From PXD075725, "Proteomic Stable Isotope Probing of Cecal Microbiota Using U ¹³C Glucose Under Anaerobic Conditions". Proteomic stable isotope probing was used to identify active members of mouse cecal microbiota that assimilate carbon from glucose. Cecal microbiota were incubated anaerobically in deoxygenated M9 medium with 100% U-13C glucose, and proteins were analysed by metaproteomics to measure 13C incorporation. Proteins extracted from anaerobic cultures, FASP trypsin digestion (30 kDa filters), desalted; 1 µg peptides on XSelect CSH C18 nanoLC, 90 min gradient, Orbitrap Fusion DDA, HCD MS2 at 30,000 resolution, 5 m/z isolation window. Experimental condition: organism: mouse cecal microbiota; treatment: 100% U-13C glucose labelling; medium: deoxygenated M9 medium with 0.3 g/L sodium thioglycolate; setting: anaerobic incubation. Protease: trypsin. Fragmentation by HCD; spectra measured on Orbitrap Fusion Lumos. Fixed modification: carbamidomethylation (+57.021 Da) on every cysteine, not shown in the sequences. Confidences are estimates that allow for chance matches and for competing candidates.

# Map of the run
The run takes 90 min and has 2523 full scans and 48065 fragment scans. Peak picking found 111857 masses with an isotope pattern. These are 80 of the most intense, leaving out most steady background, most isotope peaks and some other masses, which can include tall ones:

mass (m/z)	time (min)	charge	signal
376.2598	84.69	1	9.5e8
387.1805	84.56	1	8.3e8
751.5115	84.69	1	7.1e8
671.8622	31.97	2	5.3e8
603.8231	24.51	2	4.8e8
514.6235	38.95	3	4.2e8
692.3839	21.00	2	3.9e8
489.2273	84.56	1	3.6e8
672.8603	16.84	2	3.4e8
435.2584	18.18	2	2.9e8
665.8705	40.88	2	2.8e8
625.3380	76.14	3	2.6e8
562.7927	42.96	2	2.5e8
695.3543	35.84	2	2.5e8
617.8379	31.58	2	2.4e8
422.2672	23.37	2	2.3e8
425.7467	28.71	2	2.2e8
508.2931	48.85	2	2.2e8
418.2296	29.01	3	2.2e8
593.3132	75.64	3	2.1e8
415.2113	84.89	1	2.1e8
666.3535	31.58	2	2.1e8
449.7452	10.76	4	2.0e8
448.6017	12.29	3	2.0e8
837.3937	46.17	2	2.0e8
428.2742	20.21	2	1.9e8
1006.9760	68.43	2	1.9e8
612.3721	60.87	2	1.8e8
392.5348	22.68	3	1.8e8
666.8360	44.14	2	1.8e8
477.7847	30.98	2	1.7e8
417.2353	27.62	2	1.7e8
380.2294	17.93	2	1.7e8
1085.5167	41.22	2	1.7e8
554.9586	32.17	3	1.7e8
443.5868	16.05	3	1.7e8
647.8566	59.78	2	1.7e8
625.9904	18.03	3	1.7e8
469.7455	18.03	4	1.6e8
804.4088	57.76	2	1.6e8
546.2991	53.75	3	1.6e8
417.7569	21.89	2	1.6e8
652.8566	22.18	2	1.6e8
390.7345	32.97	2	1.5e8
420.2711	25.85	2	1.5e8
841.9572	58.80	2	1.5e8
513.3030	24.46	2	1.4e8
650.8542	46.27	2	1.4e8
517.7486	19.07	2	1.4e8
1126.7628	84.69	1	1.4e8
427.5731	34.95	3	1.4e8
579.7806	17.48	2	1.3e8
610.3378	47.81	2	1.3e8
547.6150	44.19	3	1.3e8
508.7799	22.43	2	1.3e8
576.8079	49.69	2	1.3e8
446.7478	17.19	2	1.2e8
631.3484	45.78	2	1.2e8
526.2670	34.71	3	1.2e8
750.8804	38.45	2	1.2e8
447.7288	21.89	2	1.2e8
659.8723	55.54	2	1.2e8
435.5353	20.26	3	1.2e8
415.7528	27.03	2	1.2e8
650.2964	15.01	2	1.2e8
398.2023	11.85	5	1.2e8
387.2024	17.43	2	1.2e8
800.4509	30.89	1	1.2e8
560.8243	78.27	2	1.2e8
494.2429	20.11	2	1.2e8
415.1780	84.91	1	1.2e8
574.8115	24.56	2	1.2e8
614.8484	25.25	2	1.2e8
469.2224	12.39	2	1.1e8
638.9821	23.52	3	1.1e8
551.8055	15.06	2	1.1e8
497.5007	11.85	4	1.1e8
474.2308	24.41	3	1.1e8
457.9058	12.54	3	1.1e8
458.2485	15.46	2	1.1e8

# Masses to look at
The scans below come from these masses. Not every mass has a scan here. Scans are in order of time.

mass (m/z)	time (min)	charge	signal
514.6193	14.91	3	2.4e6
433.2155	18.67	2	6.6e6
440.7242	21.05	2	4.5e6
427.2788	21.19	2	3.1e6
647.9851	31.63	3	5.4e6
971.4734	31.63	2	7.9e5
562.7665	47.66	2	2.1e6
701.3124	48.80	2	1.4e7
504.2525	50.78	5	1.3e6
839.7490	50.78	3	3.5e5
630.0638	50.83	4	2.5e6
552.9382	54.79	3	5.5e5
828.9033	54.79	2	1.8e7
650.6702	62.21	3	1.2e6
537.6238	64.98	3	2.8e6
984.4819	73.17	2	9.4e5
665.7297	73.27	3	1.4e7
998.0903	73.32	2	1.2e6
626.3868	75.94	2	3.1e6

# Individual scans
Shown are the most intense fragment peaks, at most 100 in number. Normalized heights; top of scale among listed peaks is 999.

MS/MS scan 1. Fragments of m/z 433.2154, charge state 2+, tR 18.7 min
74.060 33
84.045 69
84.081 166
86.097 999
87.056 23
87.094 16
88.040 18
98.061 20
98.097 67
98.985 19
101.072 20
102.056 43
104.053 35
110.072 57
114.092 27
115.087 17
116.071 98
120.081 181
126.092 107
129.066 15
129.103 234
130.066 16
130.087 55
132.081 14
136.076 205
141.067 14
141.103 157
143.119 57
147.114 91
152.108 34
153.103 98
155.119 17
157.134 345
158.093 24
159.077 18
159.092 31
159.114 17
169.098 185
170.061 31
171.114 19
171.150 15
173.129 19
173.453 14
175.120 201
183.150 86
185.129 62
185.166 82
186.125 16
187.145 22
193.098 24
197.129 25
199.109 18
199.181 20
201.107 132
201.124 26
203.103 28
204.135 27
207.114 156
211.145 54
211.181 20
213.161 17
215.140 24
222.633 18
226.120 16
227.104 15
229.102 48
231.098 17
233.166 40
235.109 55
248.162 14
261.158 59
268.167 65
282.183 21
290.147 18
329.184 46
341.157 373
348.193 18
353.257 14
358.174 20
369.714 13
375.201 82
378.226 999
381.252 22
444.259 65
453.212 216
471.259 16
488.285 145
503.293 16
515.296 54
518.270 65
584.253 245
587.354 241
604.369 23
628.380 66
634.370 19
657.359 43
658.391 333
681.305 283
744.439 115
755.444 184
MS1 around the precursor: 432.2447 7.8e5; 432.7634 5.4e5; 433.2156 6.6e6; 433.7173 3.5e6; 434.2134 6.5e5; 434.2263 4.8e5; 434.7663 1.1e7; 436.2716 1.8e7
Rank 1: ALPMYDR, toss-up
Peak assignments:
* 86.097 = immonium L/I
* 88.040 = immonium D
* 104.053 = immonium M
* 136.076 = immonium Y
* 157.134 = a2
* 158.093 = y1-17
* 175.120 = y1
* 185.129 = b2
* 282.183 = b3
* 290.147 = y2
* 341.157 = y5(2+)
* 453.212 = y3
* 584.253 = y4
* 681.305 = y5

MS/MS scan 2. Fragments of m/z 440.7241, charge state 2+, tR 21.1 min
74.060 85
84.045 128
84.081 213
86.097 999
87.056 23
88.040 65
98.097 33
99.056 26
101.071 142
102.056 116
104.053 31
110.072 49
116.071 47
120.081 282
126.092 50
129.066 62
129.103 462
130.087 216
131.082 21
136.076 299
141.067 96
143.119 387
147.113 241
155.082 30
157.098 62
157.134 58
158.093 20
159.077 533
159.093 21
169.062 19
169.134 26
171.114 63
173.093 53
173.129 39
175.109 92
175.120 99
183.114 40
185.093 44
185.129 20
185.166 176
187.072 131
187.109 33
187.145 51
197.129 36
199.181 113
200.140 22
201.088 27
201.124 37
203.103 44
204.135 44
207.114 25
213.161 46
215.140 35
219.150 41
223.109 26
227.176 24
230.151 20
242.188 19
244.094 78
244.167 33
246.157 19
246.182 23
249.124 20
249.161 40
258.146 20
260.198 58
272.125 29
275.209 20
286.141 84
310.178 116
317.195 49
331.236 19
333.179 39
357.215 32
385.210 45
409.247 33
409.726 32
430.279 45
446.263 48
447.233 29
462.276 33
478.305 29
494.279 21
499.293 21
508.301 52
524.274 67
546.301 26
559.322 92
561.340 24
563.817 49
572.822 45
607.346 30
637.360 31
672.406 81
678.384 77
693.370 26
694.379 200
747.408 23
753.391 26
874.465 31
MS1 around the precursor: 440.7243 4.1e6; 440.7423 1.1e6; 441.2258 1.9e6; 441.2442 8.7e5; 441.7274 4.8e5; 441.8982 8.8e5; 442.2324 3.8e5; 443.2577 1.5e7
Rank 1: DAGLDVYK, near certain
Peak assignments:
* 84.081 = immonium K-17
* 86.097 = immonium L/I
* 88.040 = a1
* 129.103 = y1-18
* 130.087 = y1-17
* 136.076 = immonium Y
* 147.113 = y1
* 159.077 = a2
* 169.062 = b2-18
* 187.072 = b2
* 244.094 = b3
* 286.141 = internal GLD
* 310.178 = y2
* 385.210 = internal GLDV
* 409.247 = y3
* 524.274 = y4
* 637.360 = y5
* 694.379 = y6
* 747.408 = y7-18

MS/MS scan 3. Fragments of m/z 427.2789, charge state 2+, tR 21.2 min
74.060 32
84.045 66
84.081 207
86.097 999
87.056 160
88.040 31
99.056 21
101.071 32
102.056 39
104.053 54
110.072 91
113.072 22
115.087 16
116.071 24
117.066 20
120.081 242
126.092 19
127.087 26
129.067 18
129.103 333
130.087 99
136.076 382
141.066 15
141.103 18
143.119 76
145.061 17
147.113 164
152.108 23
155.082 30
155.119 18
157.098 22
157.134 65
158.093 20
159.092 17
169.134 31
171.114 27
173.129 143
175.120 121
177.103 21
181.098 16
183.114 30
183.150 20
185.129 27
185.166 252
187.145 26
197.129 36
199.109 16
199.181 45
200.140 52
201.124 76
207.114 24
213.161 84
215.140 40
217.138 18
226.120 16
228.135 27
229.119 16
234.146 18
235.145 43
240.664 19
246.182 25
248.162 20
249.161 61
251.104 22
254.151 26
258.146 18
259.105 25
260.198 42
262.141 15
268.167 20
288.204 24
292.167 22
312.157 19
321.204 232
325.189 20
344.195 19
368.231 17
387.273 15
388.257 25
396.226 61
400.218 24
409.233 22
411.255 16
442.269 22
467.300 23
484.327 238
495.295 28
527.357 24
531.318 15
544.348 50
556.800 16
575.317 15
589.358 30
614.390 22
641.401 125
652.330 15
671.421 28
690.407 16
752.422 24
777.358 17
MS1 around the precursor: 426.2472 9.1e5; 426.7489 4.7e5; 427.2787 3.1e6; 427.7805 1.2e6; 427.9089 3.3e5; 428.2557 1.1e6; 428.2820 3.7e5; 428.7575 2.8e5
Rank 1: VLPGVAAVK, near certain
Peak assignments:
* 84.081 = immonium K-17
* 86.097 = immonium L/I
* 129.103 = y1-18
* 130.087 = y1-17
* 147.113 = y1
* 185.166 = a2
* 213.161 = b2
* 228.135 = internal GVA
* 246.182 = y2
* 254.151 = internal PGV
* 268.167 = internal LPG
* 321.204 = y7(2+)
* 325.189 = internal PGVA
* 388.257 = y4
* 396.226 = internal PGVAA
* 495.295 = internal PGVAAV
* 544.348 = y6
* 641.401 = y7

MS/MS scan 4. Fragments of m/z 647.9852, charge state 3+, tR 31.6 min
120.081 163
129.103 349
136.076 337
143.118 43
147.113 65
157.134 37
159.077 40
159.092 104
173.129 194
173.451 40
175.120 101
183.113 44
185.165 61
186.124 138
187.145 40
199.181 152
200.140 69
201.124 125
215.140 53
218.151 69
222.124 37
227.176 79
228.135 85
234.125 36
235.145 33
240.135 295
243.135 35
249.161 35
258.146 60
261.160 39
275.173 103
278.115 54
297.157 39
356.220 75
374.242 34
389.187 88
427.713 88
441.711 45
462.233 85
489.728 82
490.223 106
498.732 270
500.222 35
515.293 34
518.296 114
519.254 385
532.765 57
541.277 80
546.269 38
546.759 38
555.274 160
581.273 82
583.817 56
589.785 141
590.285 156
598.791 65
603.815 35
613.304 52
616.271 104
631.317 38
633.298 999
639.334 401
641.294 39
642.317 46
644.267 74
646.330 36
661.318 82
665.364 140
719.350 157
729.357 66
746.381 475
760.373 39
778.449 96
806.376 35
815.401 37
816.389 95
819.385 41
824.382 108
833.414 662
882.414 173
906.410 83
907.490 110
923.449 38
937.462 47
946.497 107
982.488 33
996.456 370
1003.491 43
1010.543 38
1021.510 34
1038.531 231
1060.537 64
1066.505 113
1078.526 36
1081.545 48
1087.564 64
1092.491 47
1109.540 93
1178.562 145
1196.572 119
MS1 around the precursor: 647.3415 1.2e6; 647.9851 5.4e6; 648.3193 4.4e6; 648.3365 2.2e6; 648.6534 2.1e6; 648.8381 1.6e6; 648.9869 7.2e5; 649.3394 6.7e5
Rank 1: TGFRQEYNLSINGGTER, near certain
Peak assignments:
* 120.081 = immonium F
* 136.076 = immonium Y
* 159.077 = b2
* 173.129 = internal LS-28
* 175.120 = y1
* 183.113 = internal LS-18
* 200.140 = internal NL-28
* 201.124 = internal LS
* 228.135 = internal NL
* 278.115 = internal YN
* 441.711 = b7(2+)
* 462.233 = y4
* 489.728 = b8-18(2+)
* 490.223 = b8-17(2+)
* 498.732 = b8(2+)
* 519.254 = y5
* 546.269 = b9-18(2+)
* 546.759 = b9-17(2+)
* 555.274 = b9(2+)
* 589.785 = b10-18(2+)
* 590.285 = b10-18(2+) iso1
* 598.791 = b10(2+)
* 616.271 = y6-17
* 633.298 = y6
* 642.317 = precursor-17(3+)
* 646.330 = b11-18(2+)
* 719.350 = b6
* 729.357 = y7-17
* 746.381 = y7
* 760.373 = b14-18(2+)
* 815.401 = y8-18
* 816.389 = y8-17
* 833.414 = y8
* 882.414 = b7
* 946.497 = y9
* 996.456 = b8
* 1060.537 = y10
* 1081.545 = a9
* 1109.540 = b9
* 1178.562 = b10-18
* 1196.572 = b10
Apparently also in the isolation window: EKMELFGSVGKA, 2+, precursor 648.34. Ions: y2 218.151, b2 258.146, y3 275.173, y4 374.242, b3 389.187, y6 518.296, b5 631.317, y7 665.364, y8 778.449, y9 907.490, b9 1021.510, y10 1038.531, b10 1078.526

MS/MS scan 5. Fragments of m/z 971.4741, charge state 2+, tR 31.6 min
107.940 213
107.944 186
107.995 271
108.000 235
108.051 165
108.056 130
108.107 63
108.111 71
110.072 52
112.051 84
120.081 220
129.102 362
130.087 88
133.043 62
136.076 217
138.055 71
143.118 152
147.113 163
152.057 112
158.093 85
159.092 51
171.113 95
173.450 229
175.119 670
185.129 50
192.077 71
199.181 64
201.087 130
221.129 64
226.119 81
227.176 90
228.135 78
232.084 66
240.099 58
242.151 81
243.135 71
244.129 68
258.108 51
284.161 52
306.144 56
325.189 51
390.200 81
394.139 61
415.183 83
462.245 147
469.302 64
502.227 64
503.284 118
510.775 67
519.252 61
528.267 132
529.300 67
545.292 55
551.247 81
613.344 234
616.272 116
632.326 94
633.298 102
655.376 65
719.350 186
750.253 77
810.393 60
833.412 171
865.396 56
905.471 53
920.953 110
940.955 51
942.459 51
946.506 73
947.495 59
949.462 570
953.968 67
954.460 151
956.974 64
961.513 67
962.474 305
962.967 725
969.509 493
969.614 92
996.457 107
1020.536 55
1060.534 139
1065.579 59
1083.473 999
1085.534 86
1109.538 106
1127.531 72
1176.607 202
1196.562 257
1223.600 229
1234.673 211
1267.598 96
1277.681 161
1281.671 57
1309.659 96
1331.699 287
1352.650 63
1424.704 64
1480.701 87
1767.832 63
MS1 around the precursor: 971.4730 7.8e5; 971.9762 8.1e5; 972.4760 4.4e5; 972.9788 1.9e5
Same neutral mass as scan 4, at another charge and at about the same time. Shared peaks include that scan's b9, b10, y1, y5, y6, y8, y9 and y10.
Rank 1: TGFRQEYNLSINGGTER, near certain
Peak assignments:
* 120.081 = immonium F
* 136.076 = immonium Y
* 158.093 = y1-17
* 175.119 = y1
* 306.144 = b3
* 462.245 = b4
* 502.227 = y5-17
* 519.252 = y5
* 616.272 = y6-17
* 633.298 = y6
* 719.350 = b6
* 810.393 = y14-17(2+)
* 833.412 = y8
* 865.396 = b7-17
* 920.953 = y16(2+)
* 946.506 = y9
* 962.474 = precursor-18(2+)
* 962.967 = precursor-17(2+)
* 996.457 = b8
* 1060.534 = y10
* 1109.538 = b9
* 1196.562 = b10
* 1223.600 = y11
* 1309.659 = b11
* 1352.650 = y12
* 1480.701 = b13
* 1767.832 = b16

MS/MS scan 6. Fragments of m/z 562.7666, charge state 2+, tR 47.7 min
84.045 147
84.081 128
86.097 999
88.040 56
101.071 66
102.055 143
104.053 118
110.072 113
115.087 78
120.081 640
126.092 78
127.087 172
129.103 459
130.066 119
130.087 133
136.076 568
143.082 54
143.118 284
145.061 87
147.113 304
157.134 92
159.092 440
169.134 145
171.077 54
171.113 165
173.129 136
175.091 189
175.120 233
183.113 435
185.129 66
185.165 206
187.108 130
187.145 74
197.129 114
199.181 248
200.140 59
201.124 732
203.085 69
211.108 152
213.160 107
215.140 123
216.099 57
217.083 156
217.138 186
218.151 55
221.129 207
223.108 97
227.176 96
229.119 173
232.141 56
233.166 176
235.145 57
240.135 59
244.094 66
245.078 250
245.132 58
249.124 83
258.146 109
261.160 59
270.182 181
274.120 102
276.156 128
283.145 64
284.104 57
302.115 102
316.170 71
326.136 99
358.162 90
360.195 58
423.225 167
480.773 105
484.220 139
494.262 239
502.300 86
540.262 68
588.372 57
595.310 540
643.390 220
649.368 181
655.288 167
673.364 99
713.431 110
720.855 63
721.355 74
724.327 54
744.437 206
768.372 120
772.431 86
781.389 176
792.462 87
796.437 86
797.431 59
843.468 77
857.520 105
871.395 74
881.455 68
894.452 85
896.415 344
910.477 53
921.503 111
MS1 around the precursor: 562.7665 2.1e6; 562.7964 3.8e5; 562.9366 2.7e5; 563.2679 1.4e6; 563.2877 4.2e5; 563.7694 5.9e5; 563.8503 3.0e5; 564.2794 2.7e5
Rank 1: EVDWTAFEK, near certain
Peak assignments:
* 84.045 = immonium E-18
* 84.081 = immonium K-17
* 88.040 = immonium D
* 102.055 = a1
* 120.081 = immonium F
* 129.103 = y1-18
* 130.087 = y1-17
* 147.113 = y1
* 159.092 = immonium W
* 201.124 = a2
* 211.108 = b2-18
* 229.119 = b2
* 258.146 = y2-18
* 276.156 = y2
* 326.136 = b3-18
* 423.225 = y3
* 494.262 = y4
* 595.310 = y5
* 781.389 = y6
* 896.415 = y7
Apparently also in the isolation window: SGANFFEVVR, 2+, precursor 563.29. Ions: b2 145.061, y1 175.120, b3 216.099, y4 502.300, y5 649.368, y6 796.437, y7 910.477

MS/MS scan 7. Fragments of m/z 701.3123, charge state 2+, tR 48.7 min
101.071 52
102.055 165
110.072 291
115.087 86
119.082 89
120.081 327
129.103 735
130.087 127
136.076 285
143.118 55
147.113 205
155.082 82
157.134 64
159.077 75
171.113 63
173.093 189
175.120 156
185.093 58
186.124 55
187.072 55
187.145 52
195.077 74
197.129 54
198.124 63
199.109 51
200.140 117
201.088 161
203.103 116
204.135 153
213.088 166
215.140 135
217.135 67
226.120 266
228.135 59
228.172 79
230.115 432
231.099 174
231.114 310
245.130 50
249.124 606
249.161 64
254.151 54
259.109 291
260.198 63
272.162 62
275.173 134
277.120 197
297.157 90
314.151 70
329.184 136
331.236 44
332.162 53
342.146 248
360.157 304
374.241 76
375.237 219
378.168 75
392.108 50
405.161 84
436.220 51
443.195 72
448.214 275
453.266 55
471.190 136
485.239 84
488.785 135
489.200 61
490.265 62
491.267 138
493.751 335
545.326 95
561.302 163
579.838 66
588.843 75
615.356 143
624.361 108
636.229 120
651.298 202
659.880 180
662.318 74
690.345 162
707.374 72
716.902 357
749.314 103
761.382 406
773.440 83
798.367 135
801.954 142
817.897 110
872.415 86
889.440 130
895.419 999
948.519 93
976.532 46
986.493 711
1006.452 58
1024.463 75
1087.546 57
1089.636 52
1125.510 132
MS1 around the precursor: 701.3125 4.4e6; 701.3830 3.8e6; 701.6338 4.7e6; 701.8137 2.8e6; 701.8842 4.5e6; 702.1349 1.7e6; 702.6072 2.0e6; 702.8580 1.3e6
Rank 1: EFTEPFCCALK, near certain
Peak assignments:
* 102.055 = a1
* 120.081 = immonium F
* 129.103 = y1-18
* 130.087 = y1-17
* 147.113 = y1
* 249.124 = a2
* 259.109 = b2-18
* 260.198 = y2
* 277.120 = b2
* 331.236 = y3
* 360.157 = b3-18
* 378.168 = b3
* 392.108 = internal CCA
* 405.161 = internal PFC
* 448.214 = y7(2+)
* 489.200 = b4-18
* 491.267 = y4
* 636.229 = internal PFCCA
* 651.298 = y5
* 749.314 = internal PFCCAL
* 798.367 = y6
* 895.419 = y7
* 1006.452 = y8-18
* 1024.463 = y8
* 1125.510 = y9

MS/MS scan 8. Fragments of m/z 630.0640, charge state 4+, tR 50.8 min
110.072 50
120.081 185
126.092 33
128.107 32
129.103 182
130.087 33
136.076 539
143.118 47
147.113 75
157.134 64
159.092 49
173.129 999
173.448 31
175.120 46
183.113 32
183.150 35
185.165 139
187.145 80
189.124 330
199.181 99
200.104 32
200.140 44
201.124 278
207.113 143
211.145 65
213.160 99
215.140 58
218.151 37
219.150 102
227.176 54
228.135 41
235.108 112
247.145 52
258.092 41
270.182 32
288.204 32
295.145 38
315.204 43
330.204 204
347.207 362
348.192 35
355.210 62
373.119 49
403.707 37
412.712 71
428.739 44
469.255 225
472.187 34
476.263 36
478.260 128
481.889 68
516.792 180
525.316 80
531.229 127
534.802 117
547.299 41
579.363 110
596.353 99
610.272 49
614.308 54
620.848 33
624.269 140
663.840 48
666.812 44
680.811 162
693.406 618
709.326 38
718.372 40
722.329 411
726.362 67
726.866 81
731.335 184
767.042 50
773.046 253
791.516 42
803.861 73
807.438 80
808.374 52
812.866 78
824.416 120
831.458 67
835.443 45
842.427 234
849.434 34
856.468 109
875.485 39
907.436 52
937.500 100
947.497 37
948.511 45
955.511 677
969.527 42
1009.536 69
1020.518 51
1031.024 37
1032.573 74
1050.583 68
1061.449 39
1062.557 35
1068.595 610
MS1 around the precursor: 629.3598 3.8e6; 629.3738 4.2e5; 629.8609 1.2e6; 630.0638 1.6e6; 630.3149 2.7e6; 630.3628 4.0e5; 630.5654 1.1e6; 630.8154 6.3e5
Rank 1: TVPCDVIHSHDWLTYPAGIHAK, very likely
Peak assignments:
* 110.072 = immonium H
* 129.103 = y1-18
* 130.087 = y1-17
* 136.076 = immonium Y
* 147.113 = y1
* 159.092 = immonium W
* 173.129 = a2
* 183.113 = b2-18
* 200.140 = y2-18
* 201.124 = b2
* 218.151 = y2
* 270.182 = a3
* 347.207 = y7(2+)
* 355.210 = y3
* 373.119 = internal PCD
* 428.739 = y8(2+)
* 472.187 = internal VPCD
* 476.263 = internal PAGIH
* 525.316 = y5
* 547.299 = internal PAGIHA
* 596.353 = y6
* 693.406 = y7
* 722.329 = internal PCDVIH
* 773.046 = y20(3+)
* 856.468 = y8

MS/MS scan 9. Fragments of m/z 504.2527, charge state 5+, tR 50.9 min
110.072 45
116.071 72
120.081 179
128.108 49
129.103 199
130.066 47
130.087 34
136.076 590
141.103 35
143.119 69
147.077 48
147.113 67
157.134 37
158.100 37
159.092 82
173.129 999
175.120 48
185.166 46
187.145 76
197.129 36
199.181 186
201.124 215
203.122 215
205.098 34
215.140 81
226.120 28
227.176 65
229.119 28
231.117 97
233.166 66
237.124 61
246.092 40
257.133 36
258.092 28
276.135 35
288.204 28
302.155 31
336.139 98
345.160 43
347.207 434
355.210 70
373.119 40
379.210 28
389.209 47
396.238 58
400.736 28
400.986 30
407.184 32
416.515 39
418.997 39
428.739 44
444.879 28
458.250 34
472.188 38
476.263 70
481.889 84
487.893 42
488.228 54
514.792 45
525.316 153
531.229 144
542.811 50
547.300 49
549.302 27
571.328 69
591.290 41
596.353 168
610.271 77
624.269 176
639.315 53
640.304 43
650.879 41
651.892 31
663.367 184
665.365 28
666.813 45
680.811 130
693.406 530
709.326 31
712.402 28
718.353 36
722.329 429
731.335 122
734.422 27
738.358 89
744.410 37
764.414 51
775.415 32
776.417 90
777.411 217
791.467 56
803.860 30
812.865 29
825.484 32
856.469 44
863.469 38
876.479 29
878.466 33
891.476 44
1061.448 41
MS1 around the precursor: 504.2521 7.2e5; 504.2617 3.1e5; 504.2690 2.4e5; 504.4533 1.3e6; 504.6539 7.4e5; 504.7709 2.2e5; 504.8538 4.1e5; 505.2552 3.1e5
Same neutral mass as scan 8, at another charge and at about the same time. Recurring here: scan 8's y1, y3, y5, y6, y7, y7(2+), y8 and y8(2+).
Rank 1: TVPCDVIHSHDWLTYPAGIHAK, very likely
Peak assignments:
* 110.072 = immonium H
* 129.103 = y1-18
* 130.087 = y1-17
* 136.076 = immonium Y
* 147.113 = y1
* 159.092 = immonium W
* 173.129 = a2
* 201.124 = b2
* 226.120 = internal PAG
* 347.207 = y7(2+)
* 355.210 = y3
* 373.119 = internal PCD
* 379.210 = internal AGIH
* 428.739 = y8(2+)
* 472.188 = internal VPCD
* 476.263 = internal PAGIH
* 525.316 = y5
* 547.300 = internal PAGIHA
* 596.353 = y6
* 693.406 = y7
* 722.329 = internal PCDVIH
* 856.469 = y8

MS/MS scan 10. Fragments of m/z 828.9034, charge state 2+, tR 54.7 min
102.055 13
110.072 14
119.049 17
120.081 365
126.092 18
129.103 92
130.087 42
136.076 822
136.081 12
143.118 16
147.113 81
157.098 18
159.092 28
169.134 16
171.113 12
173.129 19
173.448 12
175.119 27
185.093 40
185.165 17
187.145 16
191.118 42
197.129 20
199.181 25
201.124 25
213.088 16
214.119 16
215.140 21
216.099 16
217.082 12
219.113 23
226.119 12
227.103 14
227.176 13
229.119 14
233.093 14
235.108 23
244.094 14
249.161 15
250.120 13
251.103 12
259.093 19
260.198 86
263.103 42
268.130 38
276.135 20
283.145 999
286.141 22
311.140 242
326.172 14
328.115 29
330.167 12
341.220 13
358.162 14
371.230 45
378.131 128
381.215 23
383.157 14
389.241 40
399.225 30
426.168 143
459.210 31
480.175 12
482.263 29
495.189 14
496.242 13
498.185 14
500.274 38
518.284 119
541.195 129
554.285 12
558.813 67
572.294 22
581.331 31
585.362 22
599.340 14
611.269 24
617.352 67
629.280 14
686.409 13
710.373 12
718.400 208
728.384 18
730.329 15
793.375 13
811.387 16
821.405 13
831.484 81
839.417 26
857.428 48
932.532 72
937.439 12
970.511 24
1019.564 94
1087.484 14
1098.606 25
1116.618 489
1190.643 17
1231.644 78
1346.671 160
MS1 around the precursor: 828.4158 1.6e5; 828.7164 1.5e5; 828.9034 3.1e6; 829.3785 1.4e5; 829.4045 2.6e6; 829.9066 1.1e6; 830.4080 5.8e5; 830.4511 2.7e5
Rank 1: YFDDPSTITVEEIK, near certain
Peak assignments:
* 102.055 = immonium E
* 120.081 = immonium F
* 129.103 = y1-18
* 130.087 = y1-17
* 136.076 = immonium Y
* 147.113 = y1
* 157.098 = internal PS-28
* 173.129 = internal TV-28
* 185.093 = internal PS
* 187.145 = internal TI-28
* 197.129 = internal TI-18
* 201.124 = internal TV
* 213.088 = internal DP
* 215.140 = internal TI
* 229.119 = internal VE
* 235.108 = internal FD-28
* 259.093 = internal EE
* 260.198 = y2
* 263.103 = internal FD
* 268.130 = internal PST-18
* 283.145 = a2
* 286.141 = internal PST
* 311.140 = b2
* 328.115 = internal DDP
* 330.167 = internal TVE
* 358.162 = internal VEE
* 371.230 = y3-18
* 378.131 = internal FDD
* 389.241 = y3
* 399.225 = internal PSTI
* 426.168 = b3
* 459.210 = internal TVEE
* 500.274 = y4-18
* 518.284 = y4
* 541.195 = b4
* 558.813 = y10(2+)
* 599.340 = y5-18
* 617.352 = y5
* 718.400 = y6
* 831.484 = y7
* 932.532 = y8
* 1019.564 = y9
* 1098.606 = y10-18
* 1116.618 = y10
* 1231.644 = y11
* 1346.671 = y12

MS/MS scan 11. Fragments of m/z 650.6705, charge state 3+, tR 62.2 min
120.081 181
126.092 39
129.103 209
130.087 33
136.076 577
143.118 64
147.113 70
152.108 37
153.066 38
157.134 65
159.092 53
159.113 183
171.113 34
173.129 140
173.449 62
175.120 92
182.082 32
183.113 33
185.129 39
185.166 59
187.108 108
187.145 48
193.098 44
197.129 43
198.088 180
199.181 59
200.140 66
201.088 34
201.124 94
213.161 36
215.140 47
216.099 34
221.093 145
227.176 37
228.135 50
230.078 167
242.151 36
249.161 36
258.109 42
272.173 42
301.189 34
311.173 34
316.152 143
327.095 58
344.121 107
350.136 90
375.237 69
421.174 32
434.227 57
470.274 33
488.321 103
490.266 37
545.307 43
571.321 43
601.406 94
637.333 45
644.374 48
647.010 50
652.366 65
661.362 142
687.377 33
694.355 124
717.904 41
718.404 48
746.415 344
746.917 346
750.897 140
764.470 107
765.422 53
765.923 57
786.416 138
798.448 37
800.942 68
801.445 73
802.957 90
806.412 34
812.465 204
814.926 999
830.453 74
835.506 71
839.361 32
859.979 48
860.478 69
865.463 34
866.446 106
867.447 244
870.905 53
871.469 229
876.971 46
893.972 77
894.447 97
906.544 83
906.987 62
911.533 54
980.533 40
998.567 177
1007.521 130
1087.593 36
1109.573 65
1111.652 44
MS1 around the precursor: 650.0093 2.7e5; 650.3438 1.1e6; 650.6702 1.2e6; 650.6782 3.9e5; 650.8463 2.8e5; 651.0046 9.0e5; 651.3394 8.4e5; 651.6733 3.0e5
Rank 1: YGEAGVDFISVGALTHSVK, near certain
Peak assignments:
* 120.081 = immonium F
* 129.103 = y1-18
* 130.087 = y1-17
* 136.076 = immonium Y
* 147.113 = y1
* 193.098 = a2
* 221.093 = b2
* 228.135 = internal AGV
* 242.151 = internal GAL
* 258.109 = internal GEA
* 350.136 = b3
* 421.174 = b4
* 470.274 = y4
* 571.321 = y5
* 687.377 = y13(2+)
* 765.422 = y15(2+)
* 765.923 = y15(2+) iso1
* 800.942 = y16(2+)
* 801.445 = y16(2+) iso1
* 812.465 = y8
* 839.361 = b8
* 865.463 = y17(2+)
* 893.972 = y18(2+)
* 911.533 = y9
* 998.567 = y10
* 1111.652 = y11

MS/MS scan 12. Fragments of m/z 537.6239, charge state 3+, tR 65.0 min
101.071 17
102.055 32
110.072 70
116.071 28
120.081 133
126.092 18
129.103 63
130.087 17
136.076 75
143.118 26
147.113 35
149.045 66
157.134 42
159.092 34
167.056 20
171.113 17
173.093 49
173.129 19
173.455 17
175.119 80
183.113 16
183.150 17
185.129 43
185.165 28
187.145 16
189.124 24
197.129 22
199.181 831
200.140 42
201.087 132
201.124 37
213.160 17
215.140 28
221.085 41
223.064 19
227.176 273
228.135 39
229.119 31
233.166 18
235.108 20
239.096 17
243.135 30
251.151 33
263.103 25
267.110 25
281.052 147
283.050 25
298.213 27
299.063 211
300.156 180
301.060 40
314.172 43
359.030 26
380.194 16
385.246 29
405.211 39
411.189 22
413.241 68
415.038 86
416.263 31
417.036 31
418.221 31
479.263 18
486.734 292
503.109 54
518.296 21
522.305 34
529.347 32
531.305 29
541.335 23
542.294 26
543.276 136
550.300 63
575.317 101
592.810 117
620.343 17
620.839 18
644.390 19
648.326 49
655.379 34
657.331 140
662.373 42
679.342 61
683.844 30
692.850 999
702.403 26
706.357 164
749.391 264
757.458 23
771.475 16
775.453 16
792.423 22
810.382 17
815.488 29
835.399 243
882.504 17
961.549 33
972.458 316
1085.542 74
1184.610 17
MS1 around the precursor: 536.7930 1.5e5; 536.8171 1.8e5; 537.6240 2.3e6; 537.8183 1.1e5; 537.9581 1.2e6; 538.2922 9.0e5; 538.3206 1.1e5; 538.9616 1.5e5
Rank 1: LLAEVIHEMGLTER, near certain
Peak assignments:
* 102.055 = immonium E
* 110.072 = immonium H
* 157.134 = internal LA-28
* 173.093 = internal AE-28
* 175.119 = y1
* 185.129 = internal LA
* 185.165 = internal VI-28
* 187.145 = internal LT-28
* 197.129 = internal LT-18
* 199.181 = a2
* 201.087 = internal AE
* 201.124 = internal EV-28
* 213.160 = internal VI
* 215.140 = internal LT
* 227.176 = b2
* 229.119 = internal EV
* 251.151 = internal IH
* 267.110 = internal HE
* 298.213 = b3
* 300.156 = internal AEV
* 314.172 = internal LAE
* 380.194 = internal IHE
* 405.211 = y3
* 413.241 = internal LAEV
* 479.263 = internal EVIH
* 486.734 = y8(2+)
* 518.296 = y4
* 543.276 = y9(2+)
* 575.317 = y5
* 592.810 = y10(2+)
* 648.326 = y11-18(2+)
* 657.331 = y11(2+)
* 683.844 = y12-18(2+)
* 692.850 = y12(2+)
* 706.357 = y6
* 749.391 = y13(2+)
* 835.399 = y7
* 972.458 = y8
* 1085.542 = y9
* 1184.610 = y10
Apparently also in the isolation window: IGFDLIIAGR, 2+, precursor 537.82. Ions: b2 171.113, y4 416.263, y5 529.347, y7 757.458, y9 961.549

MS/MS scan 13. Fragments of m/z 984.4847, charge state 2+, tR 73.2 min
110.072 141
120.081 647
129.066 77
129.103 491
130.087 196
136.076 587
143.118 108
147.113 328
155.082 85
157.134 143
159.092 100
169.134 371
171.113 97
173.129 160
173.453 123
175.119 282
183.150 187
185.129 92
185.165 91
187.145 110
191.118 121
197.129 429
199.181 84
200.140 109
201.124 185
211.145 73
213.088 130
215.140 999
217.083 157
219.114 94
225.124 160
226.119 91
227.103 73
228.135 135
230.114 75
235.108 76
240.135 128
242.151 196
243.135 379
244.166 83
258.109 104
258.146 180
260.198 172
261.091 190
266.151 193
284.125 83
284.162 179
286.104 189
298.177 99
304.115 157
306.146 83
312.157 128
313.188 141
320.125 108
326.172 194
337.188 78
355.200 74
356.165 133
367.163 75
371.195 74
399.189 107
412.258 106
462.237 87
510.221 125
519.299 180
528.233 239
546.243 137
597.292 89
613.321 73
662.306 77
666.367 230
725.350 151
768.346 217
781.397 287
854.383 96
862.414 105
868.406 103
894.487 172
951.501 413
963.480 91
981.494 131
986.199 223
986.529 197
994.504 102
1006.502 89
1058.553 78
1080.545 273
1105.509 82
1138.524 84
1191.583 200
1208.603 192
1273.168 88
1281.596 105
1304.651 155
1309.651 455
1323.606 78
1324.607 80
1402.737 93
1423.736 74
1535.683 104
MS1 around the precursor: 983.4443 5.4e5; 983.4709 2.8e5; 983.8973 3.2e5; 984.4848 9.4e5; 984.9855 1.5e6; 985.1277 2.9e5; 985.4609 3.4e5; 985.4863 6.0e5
Rank 1: EITDSLTQEGIDFCVLK, near certain
Peak assignments:
* 120.081 = immonium F
* 129.103 = y1-18
* 130.087 = y1-17
* 147.113 = y1
* 215.140 = a2
* 225.124 = b2-18
* 243.135 = b2
* 260.198 = y2
* 286.104 = internal TDS-18
* 304.115 = internal TDS
* 326.172 = b3-18
* 519.299 = y4
* 528.233 = b5-18
* 546.243 = b5
* 666.367 = y5
* 781.397 = y6
* 894.487 = y7
* 951.501 = y8
* 1080.545 = y9
* 1191.583 = y10-17
* 1208.603 = y10
* 1309.651 = y11

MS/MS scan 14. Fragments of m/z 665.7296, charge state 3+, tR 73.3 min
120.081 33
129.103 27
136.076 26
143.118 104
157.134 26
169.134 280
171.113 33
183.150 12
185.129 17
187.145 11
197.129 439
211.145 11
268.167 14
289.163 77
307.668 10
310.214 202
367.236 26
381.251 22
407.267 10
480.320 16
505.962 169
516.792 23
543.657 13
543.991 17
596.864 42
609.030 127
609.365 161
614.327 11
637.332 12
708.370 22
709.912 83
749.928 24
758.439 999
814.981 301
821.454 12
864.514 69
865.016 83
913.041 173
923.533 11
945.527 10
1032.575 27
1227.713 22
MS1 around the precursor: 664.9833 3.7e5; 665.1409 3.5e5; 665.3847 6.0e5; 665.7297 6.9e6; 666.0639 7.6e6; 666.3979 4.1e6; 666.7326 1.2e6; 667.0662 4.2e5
Rank 1: AVPVIPPELRPLVPLDGGR, near certain
Peak assignments:
* 143.118 = a2
* 169.134 = internal VP-28
* 171.113 = b2
* 183.150 = internal IP-28
* 197.129 = internal VP
* 211.145 = internal IP
* 268.167 = b3
* 289.163 = y3
* 307.668 = y6(2+)
* 310.214 = internal PVI
* 367.236 = b4
* 407.267 = internal PVIP
* 480.320 = b5
* 596.864 = y11(2+)
* 609.030 = y17(3+)
* 609.365 = y17(3+) iso1
* 614.327 = y6
* 709.912 = y13(2+)
* 749.928 = y14-17(2+)
* 758.439 = y14(2+)
* 814.981 = y15(2+)
* 864.514 = y16(2+)
* 865.016 = y16(2+) iso1
* 913.041 = y17(2+)
* 923.533 = y9

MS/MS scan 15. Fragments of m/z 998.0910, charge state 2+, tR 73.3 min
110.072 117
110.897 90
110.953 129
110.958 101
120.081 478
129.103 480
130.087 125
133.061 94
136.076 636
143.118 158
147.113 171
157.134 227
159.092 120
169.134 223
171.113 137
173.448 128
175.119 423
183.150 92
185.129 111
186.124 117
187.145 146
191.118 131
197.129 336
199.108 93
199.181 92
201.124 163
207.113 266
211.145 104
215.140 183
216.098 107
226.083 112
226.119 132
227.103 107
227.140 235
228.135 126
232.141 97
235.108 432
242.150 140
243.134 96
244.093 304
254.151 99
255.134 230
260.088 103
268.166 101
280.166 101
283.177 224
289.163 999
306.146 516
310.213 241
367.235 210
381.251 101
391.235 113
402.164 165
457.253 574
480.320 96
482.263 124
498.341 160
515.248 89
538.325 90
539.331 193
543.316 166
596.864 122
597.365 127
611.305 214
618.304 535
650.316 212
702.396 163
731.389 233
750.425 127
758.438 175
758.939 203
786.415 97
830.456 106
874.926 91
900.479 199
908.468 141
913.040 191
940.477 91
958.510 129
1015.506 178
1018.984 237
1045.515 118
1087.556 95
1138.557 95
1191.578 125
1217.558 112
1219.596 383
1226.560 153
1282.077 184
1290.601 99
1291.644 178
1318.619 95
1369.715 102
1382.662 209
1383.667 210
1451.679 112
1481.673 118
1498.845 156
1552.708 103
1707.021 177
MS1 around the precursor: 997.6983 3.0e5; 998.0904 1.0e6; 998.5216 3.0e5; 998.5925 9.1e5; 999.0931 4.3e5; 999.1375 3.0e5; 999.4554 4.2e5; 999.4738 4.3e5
Same neutral mass as scan 14, in a different charge state and at about the same time. The peaks in common include scan 14's b2, b3, b4, b5, y3, y11(2+), y14(2+) and y17(2+).
Rank 1: AVPVIPPELRPLVPLDGGR, very likely
Peak assignments:
* 143.118 = a2
* 171.113 = b2
* 175.119 = y1
* 232.141 = y2
* 268.166 = b3
* 289.163 = y3
* 367.235 = b4
* 480.320 = b5
* 596.864 = y11(2+)
* 597.365 = y11(2+) iso1
* 758.438 = y14(2+)
* 758.939 = y14(2+) iso1
* 913.040 = y17(2+)
* 1498.845 = y14-17
* 1707.021 = b16

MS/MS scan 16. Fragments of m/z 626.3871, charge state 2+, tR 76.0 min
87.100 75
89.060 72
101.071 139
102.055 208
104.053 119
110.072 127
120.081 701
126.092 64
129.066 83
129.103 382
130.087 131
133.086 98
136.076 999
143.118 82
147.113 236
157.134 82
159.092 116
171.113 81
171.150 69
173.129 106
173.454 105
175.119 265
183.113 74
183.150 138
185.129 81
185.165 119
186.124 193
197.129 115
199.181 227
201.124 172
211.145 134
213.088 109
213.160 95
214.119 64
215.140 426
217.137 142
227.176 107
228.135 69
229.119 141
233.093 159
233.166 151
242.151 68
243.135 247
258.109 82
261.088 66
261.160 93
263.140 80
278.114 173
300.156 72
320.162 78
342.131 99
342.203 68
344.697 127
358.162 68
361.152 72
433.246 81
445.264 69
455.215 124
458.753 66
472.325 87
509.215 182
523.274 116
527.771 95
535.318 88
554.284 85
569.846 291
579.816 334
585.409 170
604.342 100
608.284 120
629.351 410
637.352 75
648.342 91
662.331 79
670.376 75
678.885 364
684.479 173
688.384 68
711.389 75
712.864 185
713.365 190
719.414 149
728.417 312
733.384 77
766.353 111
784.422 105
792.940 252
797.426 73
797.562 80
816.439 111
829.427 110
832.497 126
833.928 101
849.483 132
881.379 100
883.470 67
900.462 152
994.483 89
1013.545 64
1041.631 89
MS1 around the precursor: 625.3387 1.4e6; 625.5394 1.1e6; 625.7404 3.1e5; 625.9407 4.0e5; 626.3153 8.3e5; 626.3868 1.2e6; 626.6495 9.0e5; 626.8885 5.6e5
Rank 1: IPDELVIAILR, very likely
Peak assignments:
* 102.055 = immonium E
* 175.119 = y1
* 183.150 = a2
* 211.145 = b2
* 455.215 = b4
* 472.325 = y4
* 569.846 = y10(2+)
* 585.409 = y5
* 684.479 = y6
* 797.562 = y7
* 1041.631 = y9

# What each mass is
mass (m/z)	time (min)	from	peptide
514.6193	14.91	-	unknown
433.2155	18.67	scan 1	ALPMYDR (uncertain)
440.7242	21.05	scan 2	DAGLDVYK
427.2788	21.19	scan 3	VLPGVAAVK
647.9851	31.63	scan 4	TGFRQEYNLSINGGTER
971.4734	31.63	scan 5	TGFRQEYNLSINGGTER
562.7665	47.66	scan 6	EVDWTAFEK
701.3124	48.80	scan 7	EFTEPFCCALK
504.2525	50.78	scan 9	TVPCDVIHSHDWLTYPAGIHAK
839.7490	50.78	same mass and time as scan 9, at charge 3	TVPCDVIHSHDWLTYPAGIHAK
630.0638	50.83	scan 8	TVPCDVIHSHDWLTYPAGIHAK
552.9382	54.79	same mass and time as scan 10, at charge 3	YFDDPSTITVEEIK
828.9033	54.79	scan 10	YFDDPSTITVEEIK
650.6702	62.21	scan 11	YGEAGVDFISVGALTHSVK
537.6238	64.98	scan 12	LLAEVIHEMGLTER
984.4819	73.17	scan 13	EITDSLTQEGIDFCVLK
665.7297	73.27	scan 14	AVPVIPPELRPLVPLDGGR
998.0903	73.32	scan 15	AVPVIPPELRPLVPLDGGR
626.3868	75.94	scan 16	IPDELVIAILR